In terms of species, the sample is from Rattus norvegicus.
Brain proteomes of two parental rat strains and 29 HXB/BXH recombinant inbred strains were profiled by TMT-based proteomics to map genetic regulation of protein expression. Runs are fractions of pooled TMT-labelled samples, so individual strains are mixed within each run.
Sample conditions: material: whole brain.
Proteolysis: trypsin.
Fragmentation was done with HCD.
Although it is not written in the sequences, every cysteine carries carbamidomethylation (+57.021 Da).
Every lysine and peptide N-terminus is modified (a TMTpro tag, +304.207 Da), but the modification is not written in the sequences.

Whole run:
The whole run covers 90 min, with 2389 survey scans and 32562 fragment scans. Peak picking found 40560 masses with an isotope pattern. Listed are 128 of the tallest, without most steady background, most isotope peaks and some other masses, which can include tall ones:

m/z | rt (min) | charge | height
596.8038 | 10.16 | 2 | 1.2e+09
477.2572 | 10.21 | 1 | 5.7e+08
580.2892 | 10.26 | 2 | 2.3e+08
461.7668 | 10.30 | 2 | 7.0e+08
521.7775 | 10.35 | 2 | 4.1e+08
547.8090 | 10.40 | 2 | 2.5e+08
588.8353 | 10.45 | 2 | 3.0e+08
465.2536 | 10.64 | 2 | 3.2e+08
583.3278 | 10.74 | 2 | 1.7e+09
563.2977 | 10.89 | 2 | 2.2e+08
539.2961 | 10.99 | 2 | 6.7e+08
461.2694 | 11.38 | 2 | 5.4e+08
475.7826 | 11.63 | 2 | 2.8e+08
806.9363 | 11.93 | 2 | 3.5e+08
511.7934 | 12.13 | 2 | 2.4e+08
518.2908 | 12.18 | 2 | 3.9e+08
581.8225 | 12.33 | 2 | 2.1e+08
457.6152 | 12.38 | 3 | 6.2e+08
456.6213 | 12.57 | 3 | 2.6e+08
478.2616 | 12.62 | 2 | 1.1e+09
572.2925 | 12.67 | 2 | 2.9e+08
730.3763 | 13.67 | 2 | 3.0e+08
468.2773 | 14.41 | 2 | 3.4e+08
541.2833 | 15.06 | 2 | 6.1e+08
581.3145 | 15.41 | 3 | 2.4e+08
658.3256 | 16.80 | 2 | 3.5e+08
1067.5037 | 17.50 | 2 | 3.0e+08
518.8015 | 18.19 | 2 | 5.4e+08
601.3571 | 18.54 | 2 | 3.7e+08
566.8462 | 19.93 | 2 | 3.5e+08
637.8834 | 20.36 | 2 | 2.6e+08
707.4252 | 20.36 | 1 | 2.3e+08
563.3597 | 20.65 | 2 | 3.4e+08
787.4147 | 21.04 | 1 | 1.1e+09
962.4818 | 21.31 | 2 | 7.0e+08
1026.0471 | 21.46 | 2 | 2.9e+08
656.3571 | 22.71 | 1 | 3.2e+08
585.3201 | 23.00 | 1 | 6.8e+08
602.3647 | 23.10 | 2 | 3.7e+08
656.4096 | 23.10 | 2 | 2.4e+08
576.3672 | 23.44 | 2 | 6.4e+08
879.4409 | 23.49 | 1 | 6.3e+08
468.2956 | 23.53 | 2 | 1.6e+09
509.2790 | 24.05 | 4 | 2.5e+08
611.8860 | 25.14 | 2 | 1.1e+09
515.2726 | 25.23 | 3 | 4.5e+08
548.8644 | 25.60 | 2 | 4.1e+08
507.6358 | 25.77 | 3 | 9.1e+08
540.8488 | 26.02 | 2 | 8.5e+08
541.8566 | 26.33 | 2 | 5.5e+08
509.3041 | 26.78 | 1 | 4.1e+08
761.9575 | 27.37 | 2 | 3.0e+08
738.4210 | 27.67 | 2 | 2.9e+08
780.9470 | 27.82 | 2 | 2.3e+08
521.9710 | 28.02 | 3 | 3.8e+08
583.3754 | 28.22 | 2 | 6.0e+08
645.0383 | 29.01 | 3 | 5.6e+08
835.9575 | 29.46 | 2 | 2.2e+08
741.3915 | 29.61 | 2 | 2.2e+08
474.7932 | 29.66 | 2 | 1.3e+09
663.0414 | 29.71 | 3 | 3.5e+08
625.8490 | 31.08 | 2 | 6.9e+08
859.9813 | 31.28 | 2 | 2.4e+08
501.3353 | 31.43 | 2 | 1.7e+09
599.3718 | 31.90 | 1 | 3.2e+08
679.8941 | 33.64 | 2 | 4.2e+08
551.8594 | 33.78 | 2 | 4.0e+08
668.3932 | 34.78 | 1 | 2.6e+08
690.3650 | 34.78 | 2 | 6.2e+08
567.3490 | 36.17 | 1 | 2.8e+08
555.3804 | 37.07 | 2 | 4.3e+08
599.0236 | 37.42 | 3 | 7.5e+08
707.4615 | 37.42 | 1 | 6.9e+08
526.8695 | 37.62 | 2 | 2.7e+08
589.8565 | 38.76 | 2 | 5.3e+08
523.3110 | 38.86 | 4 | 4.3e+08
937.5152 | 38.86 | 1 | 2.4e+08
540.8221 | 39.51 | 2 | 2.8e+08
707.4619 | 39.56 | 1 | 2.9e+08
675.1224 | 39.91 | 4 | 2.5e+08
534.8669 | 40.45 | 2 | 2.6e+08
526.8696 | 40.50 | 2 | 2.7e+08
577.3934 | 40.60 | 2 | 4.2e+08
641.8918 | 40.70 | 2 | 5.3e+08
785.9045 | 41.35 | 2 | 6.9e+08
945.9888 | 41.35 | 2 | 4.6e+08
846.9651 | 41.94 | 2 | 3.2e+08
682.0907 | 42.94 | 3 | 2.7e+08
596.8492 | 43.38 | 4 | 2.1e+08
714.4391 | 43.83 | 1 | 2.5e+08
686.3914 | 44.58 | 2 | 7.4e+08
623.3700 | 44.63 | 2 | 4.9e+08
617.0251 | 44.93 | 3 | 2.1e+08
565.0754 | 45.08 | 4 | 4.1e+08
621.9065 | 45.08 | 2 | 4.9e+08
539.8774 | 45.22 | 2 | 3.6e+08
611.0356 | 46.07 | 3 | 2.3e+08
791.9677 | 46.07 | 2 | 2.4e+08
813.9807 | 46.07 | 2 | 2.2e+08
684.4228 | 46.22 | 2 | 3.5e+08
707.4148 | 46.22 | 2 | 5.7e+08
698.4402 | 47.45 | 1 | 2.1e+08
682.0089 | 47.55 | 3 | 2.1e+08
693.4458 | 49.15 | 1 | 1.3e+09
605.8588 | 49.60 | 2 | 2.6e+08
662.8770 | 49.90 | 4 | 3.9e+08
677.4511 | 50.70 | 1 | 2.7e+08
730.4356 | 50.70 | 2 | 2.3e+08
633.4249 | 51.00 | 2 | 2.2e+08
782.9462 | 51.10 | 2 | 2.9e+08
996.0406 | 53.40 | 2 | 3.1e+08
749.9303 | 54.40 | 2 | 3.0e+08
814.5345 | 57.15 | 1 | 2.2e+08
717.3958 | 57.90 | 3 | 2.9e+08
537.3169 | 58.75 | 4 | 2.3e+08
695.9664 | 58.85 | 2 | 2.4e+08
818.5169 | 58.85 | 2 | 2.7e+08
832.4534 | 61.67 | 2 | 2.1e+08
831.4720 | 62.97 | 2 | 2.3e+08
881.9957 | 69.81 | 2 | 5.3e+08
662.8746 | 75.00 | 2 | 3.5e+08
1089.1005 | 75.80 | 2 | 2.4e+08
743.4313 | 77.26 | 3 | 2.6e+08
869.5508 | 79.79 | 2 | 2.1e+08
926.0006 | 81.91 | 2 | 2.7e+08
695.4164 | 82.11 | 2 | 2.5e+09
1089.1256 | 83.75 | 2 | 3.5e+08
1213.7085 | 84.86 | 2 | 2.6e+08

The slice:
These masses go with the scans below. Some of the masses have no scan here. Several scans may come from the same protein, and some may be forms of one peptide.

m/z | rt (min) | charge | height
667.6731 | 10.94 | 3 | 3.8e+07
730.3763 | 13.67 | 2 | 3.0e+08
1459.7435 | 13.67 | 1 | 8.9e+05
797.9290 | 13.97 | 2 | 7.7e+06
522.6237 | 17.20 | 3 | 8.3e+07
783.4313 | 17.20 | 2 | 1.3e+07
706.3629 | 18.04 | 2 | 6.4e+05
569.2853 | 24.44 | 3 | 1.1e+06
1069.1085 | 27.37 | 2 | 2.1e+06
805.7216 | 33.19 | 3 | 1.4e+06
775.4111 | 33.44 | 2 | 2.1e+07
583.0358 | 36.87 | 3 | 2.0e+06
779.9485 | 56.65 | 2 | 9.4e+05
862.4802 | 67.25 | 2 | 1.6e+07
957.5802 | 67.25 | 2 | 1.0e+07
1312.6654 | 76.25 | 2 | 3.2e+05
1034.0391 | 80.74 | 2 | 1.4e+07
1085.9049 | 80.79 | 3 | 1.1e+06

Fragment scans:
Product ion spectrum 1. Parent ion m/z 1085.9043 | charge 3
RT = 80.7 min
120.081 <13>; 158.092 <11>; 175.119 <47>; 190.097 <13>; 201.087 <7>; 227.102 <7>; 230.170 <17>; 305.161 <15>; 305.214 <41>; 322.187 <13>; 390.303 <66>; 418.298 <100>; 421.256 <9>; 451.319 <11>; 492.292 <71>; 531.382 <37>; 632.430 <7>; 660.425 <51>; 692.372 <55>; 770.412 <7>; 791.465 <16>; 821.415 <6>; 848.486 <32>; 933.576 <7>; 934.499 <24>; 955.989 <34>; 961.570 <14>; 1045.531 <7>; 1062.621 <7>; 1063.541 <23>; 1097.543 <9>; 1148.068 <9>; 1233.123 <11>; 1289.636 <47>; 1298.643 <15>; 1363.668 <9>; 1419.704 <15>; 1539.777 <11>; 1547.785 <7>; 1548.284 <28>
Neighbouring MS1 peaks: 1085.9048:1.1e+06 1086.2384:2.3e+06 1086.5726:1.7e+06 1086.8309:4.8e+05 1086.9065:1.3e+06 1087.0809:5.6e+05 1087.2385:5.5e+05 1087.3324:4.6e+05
Ion assignments: 175.119 y1 +R, 322.187 y2 +F, 421.256 y3 +V, 492.292 y4 +A, 692.372 y6 +AE, 821.415 y7 +E, 934.499 y8 +L, 1063.541 y9 +E, 1289.636 y11 +PE, 955.989 y17²⁺, 1097.543 y20²⁺ +GPE, 1148.068 y21²⁺ +T, 1233.123 y23²⁺ +GI, 1298.643 y24²⁺ +M, 1419.704 y26²⁺ +LE, 418.298 b1 +I, 531.382 b2 +L, 660.425 b3 +E, 791.465 b4 +M, 848.486 b5 +G, 961.570 b6 +I, 1062.621 b7 +T, 770.412 b12²⁺, 158.092 y1-NH3, 305.161 y2-NH3, 1045.531 y9-H2O, 390.303 a1, 632.430 a3, 933.576 a6, 201.087 EA internal, 227.102 PE internal, 120.081 Imm-F, 305.214 tag ion
Hits:
1. ILEMGITGPEGHALSRPEELEAEAVFR (confidence 0.99)
Source protein: Dihydropyrimidinase-related protein 1 (Crmp1, A0A8I6A2Y7)

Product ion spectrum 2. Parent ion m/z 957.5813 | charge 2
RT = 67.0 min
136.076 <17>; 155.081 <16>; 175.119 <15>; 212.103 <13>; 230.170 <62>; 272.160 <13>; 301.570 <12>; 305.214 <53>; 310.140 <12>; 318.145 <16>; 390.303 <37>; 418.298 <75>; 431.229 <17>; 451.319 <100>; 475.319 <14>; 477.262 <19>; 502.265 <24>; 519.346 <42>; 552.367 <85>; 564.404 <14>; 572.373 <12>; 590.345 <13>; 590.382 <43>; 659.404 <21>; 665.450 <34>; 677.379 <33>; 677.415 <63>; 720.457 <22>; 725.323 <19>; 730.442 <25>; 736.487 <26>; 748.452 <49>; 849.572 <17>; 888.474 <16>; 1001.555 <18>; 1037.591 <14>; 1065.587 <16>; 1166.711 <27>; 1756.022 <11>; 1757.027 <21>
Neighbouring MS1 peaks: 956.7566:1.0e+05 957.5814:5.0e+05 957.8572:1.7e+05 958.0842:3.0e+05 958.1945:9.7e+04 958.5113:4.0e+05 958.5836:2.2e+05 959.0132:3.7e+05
Ion assignments: 451.319 y1 +K, 552.367 y2 +T, 665.450 y3 +I, 736.487 y4 +A, 849.572 y5 +L, 1166.711 y8 +PGY, 418.298 b1 +L, 519.346 b2 +T, 590.382 b3 +A, 677.415 b4 +S, 748.452 b5 +A, 1065.587 b8 +PGY, 572.373 b3-H2O, 659.404 b4-H2O, 730.442 b5-H2O, 390.303 a1, 720.457 a5, 1037.591 a8, 155.081 PG internal, 318.145 PGY internal, 431.229 PGYL internal, 502.265 PGYLA internal, 136.076 Imm-Y, 305.214 tag ion
Hits:
1. LTASAPGYLAITK (confidence 0.99)
Source protein: Carboxypeptidase E (Cpe, P15087)

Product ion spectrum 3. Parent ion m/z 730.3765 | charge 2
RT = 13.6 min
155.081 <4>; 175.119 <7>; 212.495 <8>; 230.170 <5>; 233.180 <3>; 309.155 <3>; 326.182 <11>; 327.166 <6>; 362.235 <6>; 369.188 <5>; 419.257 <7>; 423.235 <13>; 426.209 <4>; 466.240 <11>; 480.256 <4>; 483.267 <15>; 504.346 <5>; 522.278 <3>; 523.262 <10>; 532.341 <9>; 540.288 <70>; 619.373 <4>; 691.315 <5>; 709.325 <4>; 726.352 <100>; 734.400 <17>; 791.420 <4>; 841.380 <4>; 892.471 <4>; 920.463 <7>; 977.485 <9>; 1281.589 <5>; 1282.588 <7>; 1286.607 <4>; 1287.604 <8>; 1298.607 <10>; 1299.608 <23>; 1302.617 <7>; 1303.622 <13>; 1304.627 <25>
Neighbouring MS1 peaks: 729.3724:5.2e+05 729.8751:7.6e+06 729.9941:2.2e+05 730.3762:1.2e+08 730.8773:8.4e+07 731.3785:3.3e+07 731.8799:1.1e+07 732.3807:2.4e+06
Ion assignments: 175.119 y1 +R, 483.267 y5, 540.288 y6 +G, 726.352 y8 +GE, 841.380 y9 +D, 362.235 b1 +G, 419.257 b2 +G, 532.341 b3 +L, 619.373 b4 +S, 734.400 b5 +D, 791.420 b6 +G, 920.463 b7 +E, 977.485 b8 +G, 369.188 y4-NH3, 466.240 y5-NH3, 523.262 y6-NH3, 709.325 y8-NH3, 504.346 a3, 892.471 a7, 155.081 GP internal, 309.155 GPPG internal
Hits:
1. GGLSDGEGPPGGR (confidence 0.99)
Source protein: Synaptic vesicle glycoprotein 2A (Sv2a, Q02563)

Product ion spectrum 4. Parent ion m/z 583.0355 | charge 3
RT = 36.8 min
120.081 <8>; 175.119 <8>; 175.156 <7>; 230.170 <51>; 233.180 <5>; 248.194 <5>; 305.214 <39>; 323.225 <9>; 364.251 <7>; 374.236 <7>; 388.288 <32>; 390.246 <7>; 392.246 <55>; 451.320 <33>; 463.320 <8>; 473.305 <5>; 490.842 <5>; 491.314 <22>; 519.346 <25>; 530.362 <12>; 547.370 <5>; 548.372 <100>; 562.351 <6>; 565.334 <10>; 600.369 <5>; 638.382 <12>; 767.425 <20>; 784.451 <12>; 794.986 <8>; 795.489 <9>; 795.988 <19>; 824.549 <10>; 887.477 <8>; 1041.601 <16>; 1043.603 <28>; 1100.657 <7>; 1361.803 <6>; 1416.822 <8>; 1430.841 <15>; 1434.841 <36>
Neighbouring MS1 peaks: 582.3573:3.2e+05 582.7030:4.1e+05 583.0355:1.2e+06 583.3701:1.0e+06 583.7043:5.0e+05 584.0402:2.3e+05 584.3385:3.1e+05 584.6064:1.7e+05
Ion assignments: 451.320 y1 +K, 548.372 y2 +P, 490.842 y3²⁺ +K, 392.246 b1 +S, 491.314 b2 +V, 638.382 b3 +F, 767.425 b4 +E, 600.369 b5²⁺ +K, 530.362 y2-H2O, 473.305 b2-H2O, 364.251 a1, 463.320 a2, 562.351 EK internal, 120.081 Imm-F, 305.214 tag ion
Hits:
1. SVFEKPK (confidence 0.99)
Source protein: T-cell immunomodulatory protein (Itfg1, Q8R4E1)

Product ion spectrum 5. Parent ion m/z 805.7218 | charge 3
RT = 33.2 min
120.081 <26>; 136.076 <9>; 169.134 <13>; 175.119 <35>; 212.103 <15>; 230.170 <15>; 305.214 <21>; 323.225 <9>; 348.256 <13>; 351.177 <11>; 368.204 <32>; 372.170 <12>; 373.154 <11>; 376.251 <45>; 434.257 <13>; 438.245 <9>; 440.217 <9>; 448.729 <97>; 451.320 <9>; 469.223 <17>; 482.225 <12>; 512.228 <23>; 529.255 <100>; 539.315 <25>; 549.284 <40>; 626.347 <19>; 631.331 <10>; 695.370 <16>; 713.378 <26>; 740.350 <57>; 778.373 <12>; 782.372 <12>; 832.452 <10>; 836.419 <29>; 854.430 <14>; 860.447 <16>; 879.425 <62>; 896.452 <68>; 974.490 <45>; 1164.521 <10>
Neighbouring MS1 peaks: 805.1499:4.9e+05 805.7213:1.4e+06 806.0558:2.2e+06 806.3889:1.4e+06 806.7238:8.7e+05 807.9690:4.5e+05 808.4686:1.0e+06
Ion assignments: 175.119 y1 +R, 529.255 y4 +PPC, 896.452 y7 +PNR, 448.729 y7²⁺, 376.251 b1 +A, 539.315 b2 +Y, 626.347 b3 +S, 713.378 b4 +S, 860.447 b5 +F, 974.490 b6 +N, 512.228 y4-NH3, 782.372 y6-NH3, 879.425 y7-NH3, 440.217 y7-NH3²⁺, 695.370 b4-H2O, 348.256 a1, 832.452 a5, 212.103 NP internal, 368.204 PNR internal, 120.081 Imm-F, 136.076 Imm-Y, 305.214 tag ion
Hits:
1. AYSSFNPVM[Oxidation]SDPNRPPCR (confidence 0.99)
Source protein: Carboxypeptidase E (Cpe, P15087)

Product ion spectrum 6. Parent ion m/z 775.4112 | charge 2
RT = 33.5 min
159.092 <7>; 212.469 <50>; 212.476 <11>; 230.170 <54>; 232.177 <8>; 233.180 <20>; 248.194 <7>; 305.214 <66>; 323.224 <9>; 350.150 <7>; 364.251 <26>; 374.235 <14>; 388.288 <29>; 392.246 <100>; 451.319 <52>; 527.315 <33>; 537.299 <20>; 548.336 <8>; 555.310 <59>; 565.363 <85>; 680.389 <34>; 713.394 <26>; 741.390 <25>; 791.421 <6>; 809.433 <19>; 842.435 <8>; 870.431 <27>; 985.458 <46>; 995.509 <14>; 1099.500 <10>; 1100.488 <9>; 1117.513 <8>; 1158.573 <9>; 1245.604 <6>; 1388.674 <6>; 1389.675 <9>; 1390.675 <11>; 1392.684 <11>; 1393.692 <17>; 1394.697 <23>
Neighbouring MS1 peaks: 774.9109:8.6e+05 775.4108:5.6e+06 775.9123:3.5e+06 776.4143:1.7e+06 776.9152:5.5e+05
Ion assignments: 451.319 y1 +K, 565.363 y2 +N, 680.389 y3 +D, 809.433 y4 +E, 995.509 y5 +W, 1158.573 y6 +Y, 392.246 b1 +S, 555.310 b2 +Y, 741.390 b3 +W, 870.431 b4 +E, 985.458 b5 +D, 1099.500 b6 +N, 548.336 y2-NH3, 791.421 y4-H2O, 537.299 b2-H2O, 364.251 a1, 527.315 a2, 713.394 a3, 842.435 a4, 350.150 YW internal, 159.092 Imm-W, 305.214 tag ion
Hits:
1. SYWEDNK (confidence 0.99)
Source protein: Carboxypeptidase E (Cpe, P15087)

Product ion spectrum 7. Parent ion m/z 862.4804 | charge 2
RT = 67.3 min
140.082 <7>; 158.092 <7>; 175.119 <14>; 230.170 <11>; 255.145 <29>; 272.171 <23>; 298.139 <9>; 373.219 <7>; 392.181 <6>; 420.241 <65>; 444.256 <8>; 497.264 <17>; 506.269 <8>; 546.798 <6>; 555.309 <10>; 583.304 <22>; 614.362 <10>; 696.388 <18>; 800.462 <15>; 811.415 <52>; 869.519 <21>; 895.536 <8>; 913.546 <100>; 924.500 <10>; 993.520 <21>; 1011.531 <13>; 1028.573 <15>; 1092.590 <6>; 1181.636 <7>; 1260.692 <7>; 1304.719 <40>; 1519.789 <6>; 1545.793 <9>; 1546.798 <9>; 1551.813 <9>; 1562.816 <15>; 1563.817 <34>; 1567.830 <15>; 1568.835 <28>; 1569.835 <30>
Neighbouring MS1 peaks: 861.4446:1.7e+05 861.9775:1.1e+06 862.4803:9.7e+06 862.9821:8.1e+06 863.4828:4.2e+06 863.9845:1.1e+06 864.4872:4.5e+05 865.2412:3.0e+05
Ion assignments: 175.119 y1 +R, 272.171 y2 +P, 373.219 y3 +T, 444.256 y4 +A, 614.362 y6 +AV, 800.462 y8 +SV, 913.546 y9 +I, 1028.573 y10 +D, 1304.719 y12 +YI, 420.241 b1 +D, 583.304 b2 +Y, 696.388 b3 +I, 811.415 b4 +D, 924.500 b5 +I, 1011.531 b6 +S, 1181.636 b8 +VA, 158.092 y1-NH3, 255.145 y2-NH3, 895.536 y9-H2O, 993.520 b6-H2O, 1092.590 b7-H2O, 555.309 a2, 392.181 YID internal
Hits:
1. DYIDISVAVATPR (confidence 0.99)
Source protein: Dihydrolipoyllysine-residue succinyltransferase component of 2-oxoglutarate dehydrogenase complex, mitochondrial (Dlst, Q01205)

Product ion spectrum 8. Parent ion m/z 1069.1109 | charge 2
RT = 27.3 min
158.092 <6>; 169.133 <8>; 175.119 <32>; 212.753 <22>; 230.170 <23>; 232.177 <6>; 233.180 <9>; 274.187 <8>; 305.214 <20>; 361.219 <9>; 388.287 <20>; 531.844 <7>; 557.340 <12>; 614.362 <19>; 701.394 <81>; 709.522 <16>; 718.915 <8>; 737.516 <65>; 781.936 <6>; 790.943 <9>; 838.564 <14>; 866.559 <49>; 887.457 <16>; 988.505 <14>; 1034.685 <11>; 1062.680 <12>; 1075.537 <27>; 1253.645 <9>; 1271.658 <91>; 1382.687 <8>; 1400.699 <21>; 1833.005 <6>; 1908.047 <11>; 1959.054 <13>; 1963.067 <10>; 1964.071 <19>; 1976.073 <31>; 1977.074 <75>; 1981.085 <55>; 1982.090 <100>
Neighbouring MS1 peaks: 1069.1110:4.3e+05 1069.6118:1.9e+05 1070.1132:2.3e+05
Ion assignments: 175.119 y1 +R, 274.187 y2 +V, 361.219 y3 +S, 557.340 y5 +PV, 614.362 y6 +G, 701.394 y7 +S, 887.457 y9 +GE, 988.505 y10 +T, 1075.537 y11 +S, 1271.658 y13 +PV, 1400.699 y14 +E, 737.516 b1 +K, 866.559 b2 +E, 1062.680 b4 +PV, 718.915 b8²⁺, 790.943 b10²⁺ +SG, 158.092 y1-NH3, 1253.645 y13-H2O, 1382.687 y14-H2O, 781.936 b10-H2O²⁺, 709.522 a1, 838.564 a2, 1034.685 a4, 305.214 tag ion
Hits:
1. KEPVSTGESGPVSVR (confidence 0.99)
Source protein: G protein-regulated inducer of neurite outgrowth 1 (Gprin1, A0A8I6AJM0)

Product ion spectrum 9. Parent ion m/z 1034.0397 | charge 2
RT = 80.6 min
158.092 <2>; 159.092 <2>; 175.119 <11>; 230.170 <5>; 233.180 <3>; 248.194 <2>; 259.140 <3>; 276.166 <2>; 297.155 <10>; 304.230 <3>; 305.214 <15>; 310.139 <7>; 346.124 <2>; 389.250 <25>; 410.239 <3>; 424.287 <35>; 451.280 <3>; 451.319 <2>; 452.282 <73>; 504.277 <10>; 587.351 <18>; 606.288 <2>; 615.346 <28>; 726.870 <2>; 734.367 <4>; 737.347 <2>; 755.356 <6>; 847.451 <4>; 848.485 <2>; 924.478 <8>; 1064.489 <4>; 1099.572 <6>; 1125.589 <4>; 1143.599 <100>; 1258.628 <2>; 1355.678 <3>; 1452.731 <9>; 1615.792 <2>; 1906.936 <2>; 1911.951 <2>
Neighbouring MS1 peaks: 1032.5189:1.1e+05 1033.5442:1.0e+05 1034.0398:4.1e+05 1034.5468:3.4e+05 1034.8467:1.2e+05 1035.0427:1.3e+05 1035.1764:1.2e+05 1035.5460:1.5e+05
Ion assignments: 175.119 y1 +R, 276.166 y2 +T, 389.250 y3 +I, 504.277 y4 +D, 734.367 y6 +TE, 847.451 y7 +L, 1143.599 y10 +PAQ, 1258.628 y11 +D, 1355.678 y12 +P, 1452.731 y13 +P, 726.870 y13²⁺, 1615.792 y14 +Y, 452.282 b1 +F, 615.346 b2 +Y, 924.478 b5 +PPD, 158.092 y1-NH3, 259.140 y2-NH3, 1125.589 y10-H2O, 424.287 a1, 587.351 a2, 297.155 PAQ internal, 310.139 PPD internal, 346.124 TED internal, 410.239 PAQL internal, 606.288 PPDPAQ internal, 305.214 tag ion
Hits:
1. FYPPDPAQLTEDITR (confidence 0.99)
Source protein: Band 4.1-like protein 1 (Epb41l1, Q9WTP0)

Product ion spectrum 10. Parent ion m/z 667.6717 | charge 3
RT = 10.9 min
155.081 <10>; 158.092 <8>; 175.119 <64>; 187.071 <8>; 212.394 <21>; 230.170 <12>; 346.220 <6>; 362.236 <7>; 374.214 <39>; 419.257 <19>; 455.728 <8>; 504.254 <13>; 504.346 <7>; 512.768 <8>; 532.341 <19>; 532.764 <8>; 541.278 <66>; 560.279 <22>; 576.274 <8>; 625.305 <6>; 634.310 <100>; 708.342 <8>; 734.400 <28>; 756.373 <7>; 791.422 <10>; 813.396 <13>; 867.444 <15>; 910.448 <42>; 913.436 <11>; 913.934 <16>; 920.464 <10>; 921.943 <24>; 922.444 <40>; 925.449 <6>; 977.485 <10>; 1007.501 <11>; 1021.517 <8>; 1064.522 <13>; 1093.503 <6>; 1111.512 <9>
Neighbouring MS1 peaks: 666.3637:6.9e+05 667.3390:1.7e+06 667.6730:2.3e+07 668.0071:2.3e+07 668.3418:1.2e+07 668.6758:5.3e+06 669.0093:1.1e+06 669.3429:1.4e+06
Relative to scan 3, this peptide measures about 541.25 Da heavier. Recurring here: that scan's b1, b2, b3, b5, b6, b7, b8 and y1.
Ion assignments: 175.119 y1 +R, 374.214 y3 +AQ, 560.279 y5 +GE, 512.768 y10²⁺, 541.278 y11²⁺ +G, 634.310 y13²⁺ +GE, 362.236 b1 +G, 419.257 b2 +G, 532.341 b3 +L, 734.400 b5 +SD, 791.422 b6 +G, 920.464 b7 +E, 977.485 b8 +G, 158.092 y1-NH3, 756.373 y7-NH3, 813.396 y8-NH3, 910.448 y9-NH3, 455.728 y9-NH3²⁺, 1007.501 y10-NH3, 504.254 y10-NH3²⁺, 1064.522 y11-NH3, 532.764 y11-NH3²⁺, 625.305 y13-H2O²⁺, 504.346 a3, 155.081 GP internal, 187.071 GE internal
Hits:
1. GGLSDGEGPPGGRGEAQR (confidence 0.99)
Source protein: Synaptic vesicle glycoprotein 2A (Sv2a, Q02563)

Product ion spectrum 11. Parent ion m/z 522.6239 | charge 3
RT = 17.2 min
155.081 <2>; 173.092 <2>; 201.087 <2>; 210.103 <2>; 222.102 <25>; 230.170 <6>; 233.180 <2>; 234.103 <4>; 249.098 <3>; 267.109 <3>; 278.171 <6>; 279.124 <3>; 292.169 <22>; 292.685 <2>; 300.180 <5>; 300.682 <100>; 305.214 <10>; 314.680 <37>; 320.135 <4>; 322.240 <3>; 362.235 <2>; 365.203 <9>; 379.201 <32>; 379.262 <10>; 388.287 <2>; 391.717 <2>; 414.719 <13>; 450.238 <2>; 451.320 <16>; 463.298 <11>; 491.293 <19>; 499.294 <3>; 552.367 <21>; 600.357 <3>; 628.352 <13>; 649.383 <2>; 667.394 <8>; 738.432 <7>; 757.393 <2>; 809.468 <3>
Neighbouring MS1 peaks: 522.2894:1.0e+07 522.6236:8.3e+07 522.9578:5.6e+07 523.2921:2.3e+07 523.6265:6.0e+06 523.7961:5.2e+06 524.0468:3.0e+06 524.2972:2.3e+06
Ion assignments: 451.320 y1 +K, 552.367 y2 +T, 667.394 y3 +D, 738.432 y4 +A, 809.468 y5 +A, 491.293 b1 +W, 628.352 b2 +H, 314.680 b2²⁺, 757.393 b3 +E, 379.201 b3²⁺, 414.719 b4²⁺ +A, 450.238 b5²⁺ +A, 649.383 y3-H2O, 463.298 a1, 600.357 a2, 173.092 EA-CO internal, 201.087 EA internal, 249.098 HE-H2O internal, 267.109 HE internal, 305.214 tag ion
Hits:
1. WHEAADTK (confidence 0.99)
Source protein: Dihydropyrimidinase-related protein 1 (Crmp1, A0A8I6A2Y7)

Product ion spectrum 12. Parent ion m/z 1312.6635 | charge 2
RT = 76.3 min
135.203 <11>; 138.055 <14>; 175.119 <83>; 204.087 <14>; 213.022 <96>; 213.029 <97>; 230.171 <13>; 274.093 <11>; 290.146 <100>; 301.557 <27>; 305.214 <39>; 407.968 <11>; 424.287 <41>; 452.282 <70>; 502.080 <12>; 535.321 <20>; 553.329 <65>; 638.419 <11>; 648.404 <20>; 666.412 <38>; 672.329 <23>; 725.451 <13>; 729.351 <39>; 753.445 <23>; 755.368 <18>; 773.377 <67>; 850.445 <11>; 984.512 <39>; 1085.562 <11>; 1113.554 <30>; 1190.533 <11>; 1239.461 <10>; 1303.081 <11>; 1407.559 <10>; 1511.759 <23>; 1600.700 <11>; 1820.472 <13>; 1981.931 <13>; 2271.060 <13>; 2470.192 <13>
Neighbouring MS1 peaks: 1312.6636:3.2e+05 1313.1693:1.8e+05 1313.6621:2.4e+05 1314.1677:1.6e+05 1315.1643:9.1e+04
Ion assignments: 175.119 y1 +R, 290.146 y2 +D, 672.329 y6, 773.377 y7 +T, 1511.759 y14, 452.282 b1 +F, 553.329 b2 +T, 666.412 b3 +L, 753.445 b4 +S, 984.512 b6 +CA, 1113.554 b7 +E, 755.368 y7-H2O, 535.321 b2-H2O, 648.404 b3-H2O, 424.287 a1, 638.419 a3, 725.451 a4, 1085.562 a7, 305.214 tag ion
Hits:
1. FTLSCAEPATLQLDTPVADDR (confidence 0.99)
Source protein: Neurexin-2 (Nrxn2, Q63374)

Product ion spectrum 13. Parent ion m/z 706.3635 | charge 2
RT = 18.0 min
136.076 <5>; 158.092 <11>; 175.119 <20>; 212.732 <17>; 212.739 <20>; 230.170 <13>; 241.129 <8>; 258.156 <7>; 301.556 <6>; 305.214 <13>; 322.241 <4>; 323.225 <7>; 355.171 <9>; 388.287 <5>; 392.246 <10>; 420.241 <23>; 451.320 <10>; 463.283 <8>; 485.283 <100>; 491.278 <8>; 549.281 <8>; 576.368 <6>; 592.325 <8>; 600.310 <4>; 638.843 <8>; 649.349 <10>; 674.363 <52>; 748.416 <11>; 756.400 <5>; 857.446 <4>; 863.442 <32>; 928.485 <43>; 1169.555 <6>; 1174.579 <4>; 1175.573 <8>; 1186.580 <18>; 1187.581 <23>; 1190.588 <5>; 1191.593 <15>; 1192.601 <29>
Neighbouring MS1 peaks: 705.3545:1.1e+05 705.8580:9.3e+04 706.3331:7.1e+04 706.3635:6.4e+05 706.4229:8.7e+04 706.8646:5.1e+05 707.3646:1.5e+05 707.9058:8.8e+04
Ion assignments: 175.119 y1 +R, 549.281 y4 +INM[Oxidation], 420.241 b1 +D, 491.278 b2 +A, 592.325 b3 +T, 649.349 b4 +G, 748.416 b5 +V, 863.442 b6 +D, 158.092 y1-NH3, 258.156 y2-CH4SO, 485.283 y4-CH4SO, 600.310 y5-CH4SO, 756.400 y7-CH4SO, 857.446 y8-CH4SO, 928.485 y9-CH4SO, 392.246 a1, 463.283 a2, 674.363 prec-CH4SO²⁺, 305.214 tag ion
Hits:
1. DATGVDINM[Oxidation]R (confidence 0.99)
Source protein: Adenylate cyclase type 2 (Adcy2, P26769)

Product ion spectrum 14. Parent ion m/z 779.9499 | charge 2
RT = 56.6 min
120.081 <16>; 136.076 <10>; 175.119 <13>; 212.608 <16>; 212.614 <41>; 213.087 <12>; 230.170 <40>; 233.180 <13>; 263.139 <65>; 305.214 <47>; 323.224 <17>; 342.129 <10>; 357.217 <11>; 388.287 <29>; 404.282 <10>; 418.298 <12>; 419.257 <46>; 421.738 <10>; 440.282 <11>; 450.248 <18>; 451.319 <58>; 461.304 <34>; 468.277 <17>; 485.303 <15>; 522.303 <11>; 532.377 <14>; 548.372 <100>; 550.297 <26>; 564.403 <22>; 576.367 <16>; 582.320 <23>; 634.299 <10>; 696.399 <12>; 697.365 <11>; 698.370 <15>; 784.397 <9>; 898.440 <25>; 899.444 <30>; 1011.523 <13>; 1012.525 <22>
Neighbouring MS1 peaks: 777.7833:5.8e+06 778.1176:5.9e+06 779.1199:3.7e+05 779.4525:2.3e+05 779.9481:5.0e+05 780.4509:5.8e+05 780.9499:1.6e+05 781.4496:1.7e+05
Ion assignments: 451.319 y1 +K, 548.372 y2 +P, 419.257 b1 +N, 550.297 b2 +M, 697.365 b3 +F, 784.397 b4 +S, 898.440 b5 +N, 1011.523 b6 +L, 522.303 a2, 120.081 Imm-F, 305.214 tag ion
Hits:
1. NMFSNLPK (confidence 0.99)
Source protein: Neurexin-2 (Nrxn2, Q63374)

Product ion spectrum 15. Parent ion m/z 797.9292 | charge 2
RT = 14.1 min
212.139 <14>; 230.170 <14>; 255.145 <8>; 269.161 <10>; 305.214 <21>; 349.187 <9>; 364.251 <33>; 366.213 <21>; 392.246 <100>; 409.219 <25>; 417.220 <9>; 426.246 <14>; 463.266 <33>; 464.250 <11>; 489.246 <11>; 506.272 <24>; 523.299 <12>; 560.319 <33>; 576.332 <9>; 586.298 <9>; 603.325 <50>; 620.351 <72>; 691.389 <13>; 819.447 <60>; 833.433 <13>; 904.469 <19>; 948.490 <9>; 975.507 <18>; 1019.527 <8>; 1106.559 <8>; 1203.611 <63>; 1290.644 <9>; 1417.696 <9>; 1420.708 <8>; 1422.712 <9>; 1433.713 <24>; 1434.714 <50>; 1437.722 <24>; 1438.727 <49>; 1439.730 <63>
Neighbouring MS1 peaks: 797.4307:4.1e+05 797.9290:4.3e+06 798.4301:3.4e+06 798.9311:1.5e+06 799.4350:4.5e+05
Ion assignments: 426.246 y4, 523.299 y5 +P, 620.351 y6 +P, 691.389 y7 +A, 819.447 y9 +GA, 948.490 y10 +E, 1019.527 y11 +A, 1106.559 y12 +S, 1203.611 y13 +P, 392.246 b1 +S, 576.332 b3 +PS, 833.433 b6 +AEG, 904.469 b7 +A, 975.507 b8 +A, 255.145 y2-NH3, 409.219 y4-NH3, 506.272 y5-NH3, 603.325 y6-NH3, 364.251 a1, 349.187 PPPG internal, 305.214 tag ion
Hits:
1. SPSAEGAAPPPGPR (confidence 0.99)
Source protein: G protein-regulated inducer of neurite outgrowth 1 (Gprin1, A0A8I6AJM0)

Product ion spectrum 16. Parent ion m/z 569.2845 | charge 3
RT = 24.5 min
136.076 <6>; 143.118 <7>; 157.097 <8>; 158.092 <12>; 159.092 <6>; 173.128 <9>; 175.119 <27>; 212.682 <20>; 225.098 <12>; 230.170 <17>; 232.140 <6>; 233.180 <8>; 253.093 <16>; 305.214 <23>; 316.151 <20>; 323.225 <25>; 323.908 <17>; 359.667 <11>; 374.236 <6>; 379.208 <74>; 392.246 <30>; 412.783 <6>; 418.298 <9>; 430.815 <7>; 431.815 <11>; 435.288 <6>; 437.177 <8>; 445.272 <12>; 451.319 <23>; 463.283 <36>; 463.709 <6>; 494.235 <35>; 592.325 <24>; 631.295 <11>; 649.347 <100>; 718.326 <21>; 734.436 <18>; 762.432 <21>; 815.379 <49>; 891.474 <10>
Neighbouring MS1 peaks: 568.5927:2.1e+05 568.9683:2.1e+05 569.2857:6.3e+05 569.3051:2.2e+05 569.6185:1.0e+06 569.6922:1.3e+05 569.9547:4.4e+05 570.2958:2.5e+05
Ion assignments: 175.119 y1 +R, 232.140 y2 +G, 379.208 y3 +F, 494.235 y4 +D, 631.295 y5 +H, 316.151 y5²⁺, 718.326 y6 +S, 359.667 y6²⁺, 815.379 y7 +P, 392.246 b1 +S, 463.283 b2 +A, 592.325 b3 +E, 649.347 b4 +G, 762.432 b5 +L, 891.474 b6 +E, 158.092 y1-NH3, 463.709 y8-H2O²⁺, 445.272 b2-H2O, 435.288 a2, 734.436 a5, 225.098 SH internal, 253.093 HD internal, 437.177 PSHD internal, 305.214 tag ion
Hits:
1. SAEGLEPSHDFGR (confidence 0.99)
Source protein: Multimerin 2 (Mmrn2, A0A8I6GHU7)

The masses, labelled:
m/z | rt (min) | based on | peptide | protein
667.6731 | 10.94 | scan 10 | GGLSDGEGPPGGRGEAQR | Sv2a
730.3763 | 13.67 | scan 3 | GGLSDGEGPPGGR | Sv2a
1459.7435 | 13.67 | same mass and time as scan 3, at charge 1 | GGLSDGEGPPGGR | Sv2a
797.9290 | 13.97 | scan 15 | SPSAEGAAPPPGPR | Gprin1
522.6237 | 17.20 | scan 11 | WHEAADTK | Crmp1
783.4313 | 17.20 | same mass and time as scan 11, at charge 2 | WHEAADTK | Crmp1
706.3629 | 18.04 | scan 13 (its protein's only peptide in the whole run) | DATGVDINM[Oxidation]R | Adcy2 (rests on one peptide)
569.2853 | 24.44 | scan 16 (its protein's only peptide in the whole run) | SAEGLEPSHDFGR | Mmrn2 (rests on one peptide)
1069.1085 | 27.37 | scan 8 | KEPVSTGESGPVSVR | Gprin1
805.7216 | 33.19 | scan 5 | AYSSFNPVM[Oxidation]SDPNRPPCR | Cpe
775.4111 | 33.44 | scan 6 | SYWEDNK | Cpe
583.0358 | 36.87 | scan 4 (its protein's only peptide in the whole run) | SVFEKPK | Itfg1 (rests on one peptide)
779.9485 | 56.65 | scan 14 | NMFSNLPK | Nrxn2
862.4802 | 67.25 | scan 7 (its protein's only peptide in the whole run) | DYIDISVAVATPR | Dlst (rests on one peptide)
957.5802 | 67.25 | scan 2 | LTASAPGYLAITK | Cpe
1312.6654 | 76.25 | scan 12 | FTLSCAEPATLQLDTPVADDR | Nrxn2
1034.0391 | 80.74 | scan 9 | FYPPDPAQLTEDITR | Epb41l1
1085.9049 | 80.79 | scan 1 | ILEMGITGPEGHALSRPEELEAEAVFR | Crmp1

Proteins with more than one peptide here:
- Scans 1 and 11: 2 peptides of Dihydropyrimidinase-related protein 1 (Crmp1, A0A8I6A2Y7). These scans cover residues 237-244 and 326-352 of its 686 residues.
- Scans 2, 5 and 6: 3 peptides of Carboxypeptidase E (Cpe, P15087). These scans cover residues 284-301, 356-362 and 421-433 of its 476 residues.
- Scans 3 and 10: 2 peptides of Synaptic vesicle glycoprotein 2A (Sv2a, Q02563). These scans cover residues 124-141 of its 742 residues.
- Scans 8 and 15: 2 peptides of G protein-regulated inducer of neurite outgrowth 1 (Gprin1, A0A8I6AJM0). These scans cover residues 297-311 and 675-688 of its 914 residues.
- Scans 12 and 14: 2 peptides of Neurexin-2 (Nrxn2, Q63374). These scans cover residues 91-111 and 1050-1057 of its 1715 residues.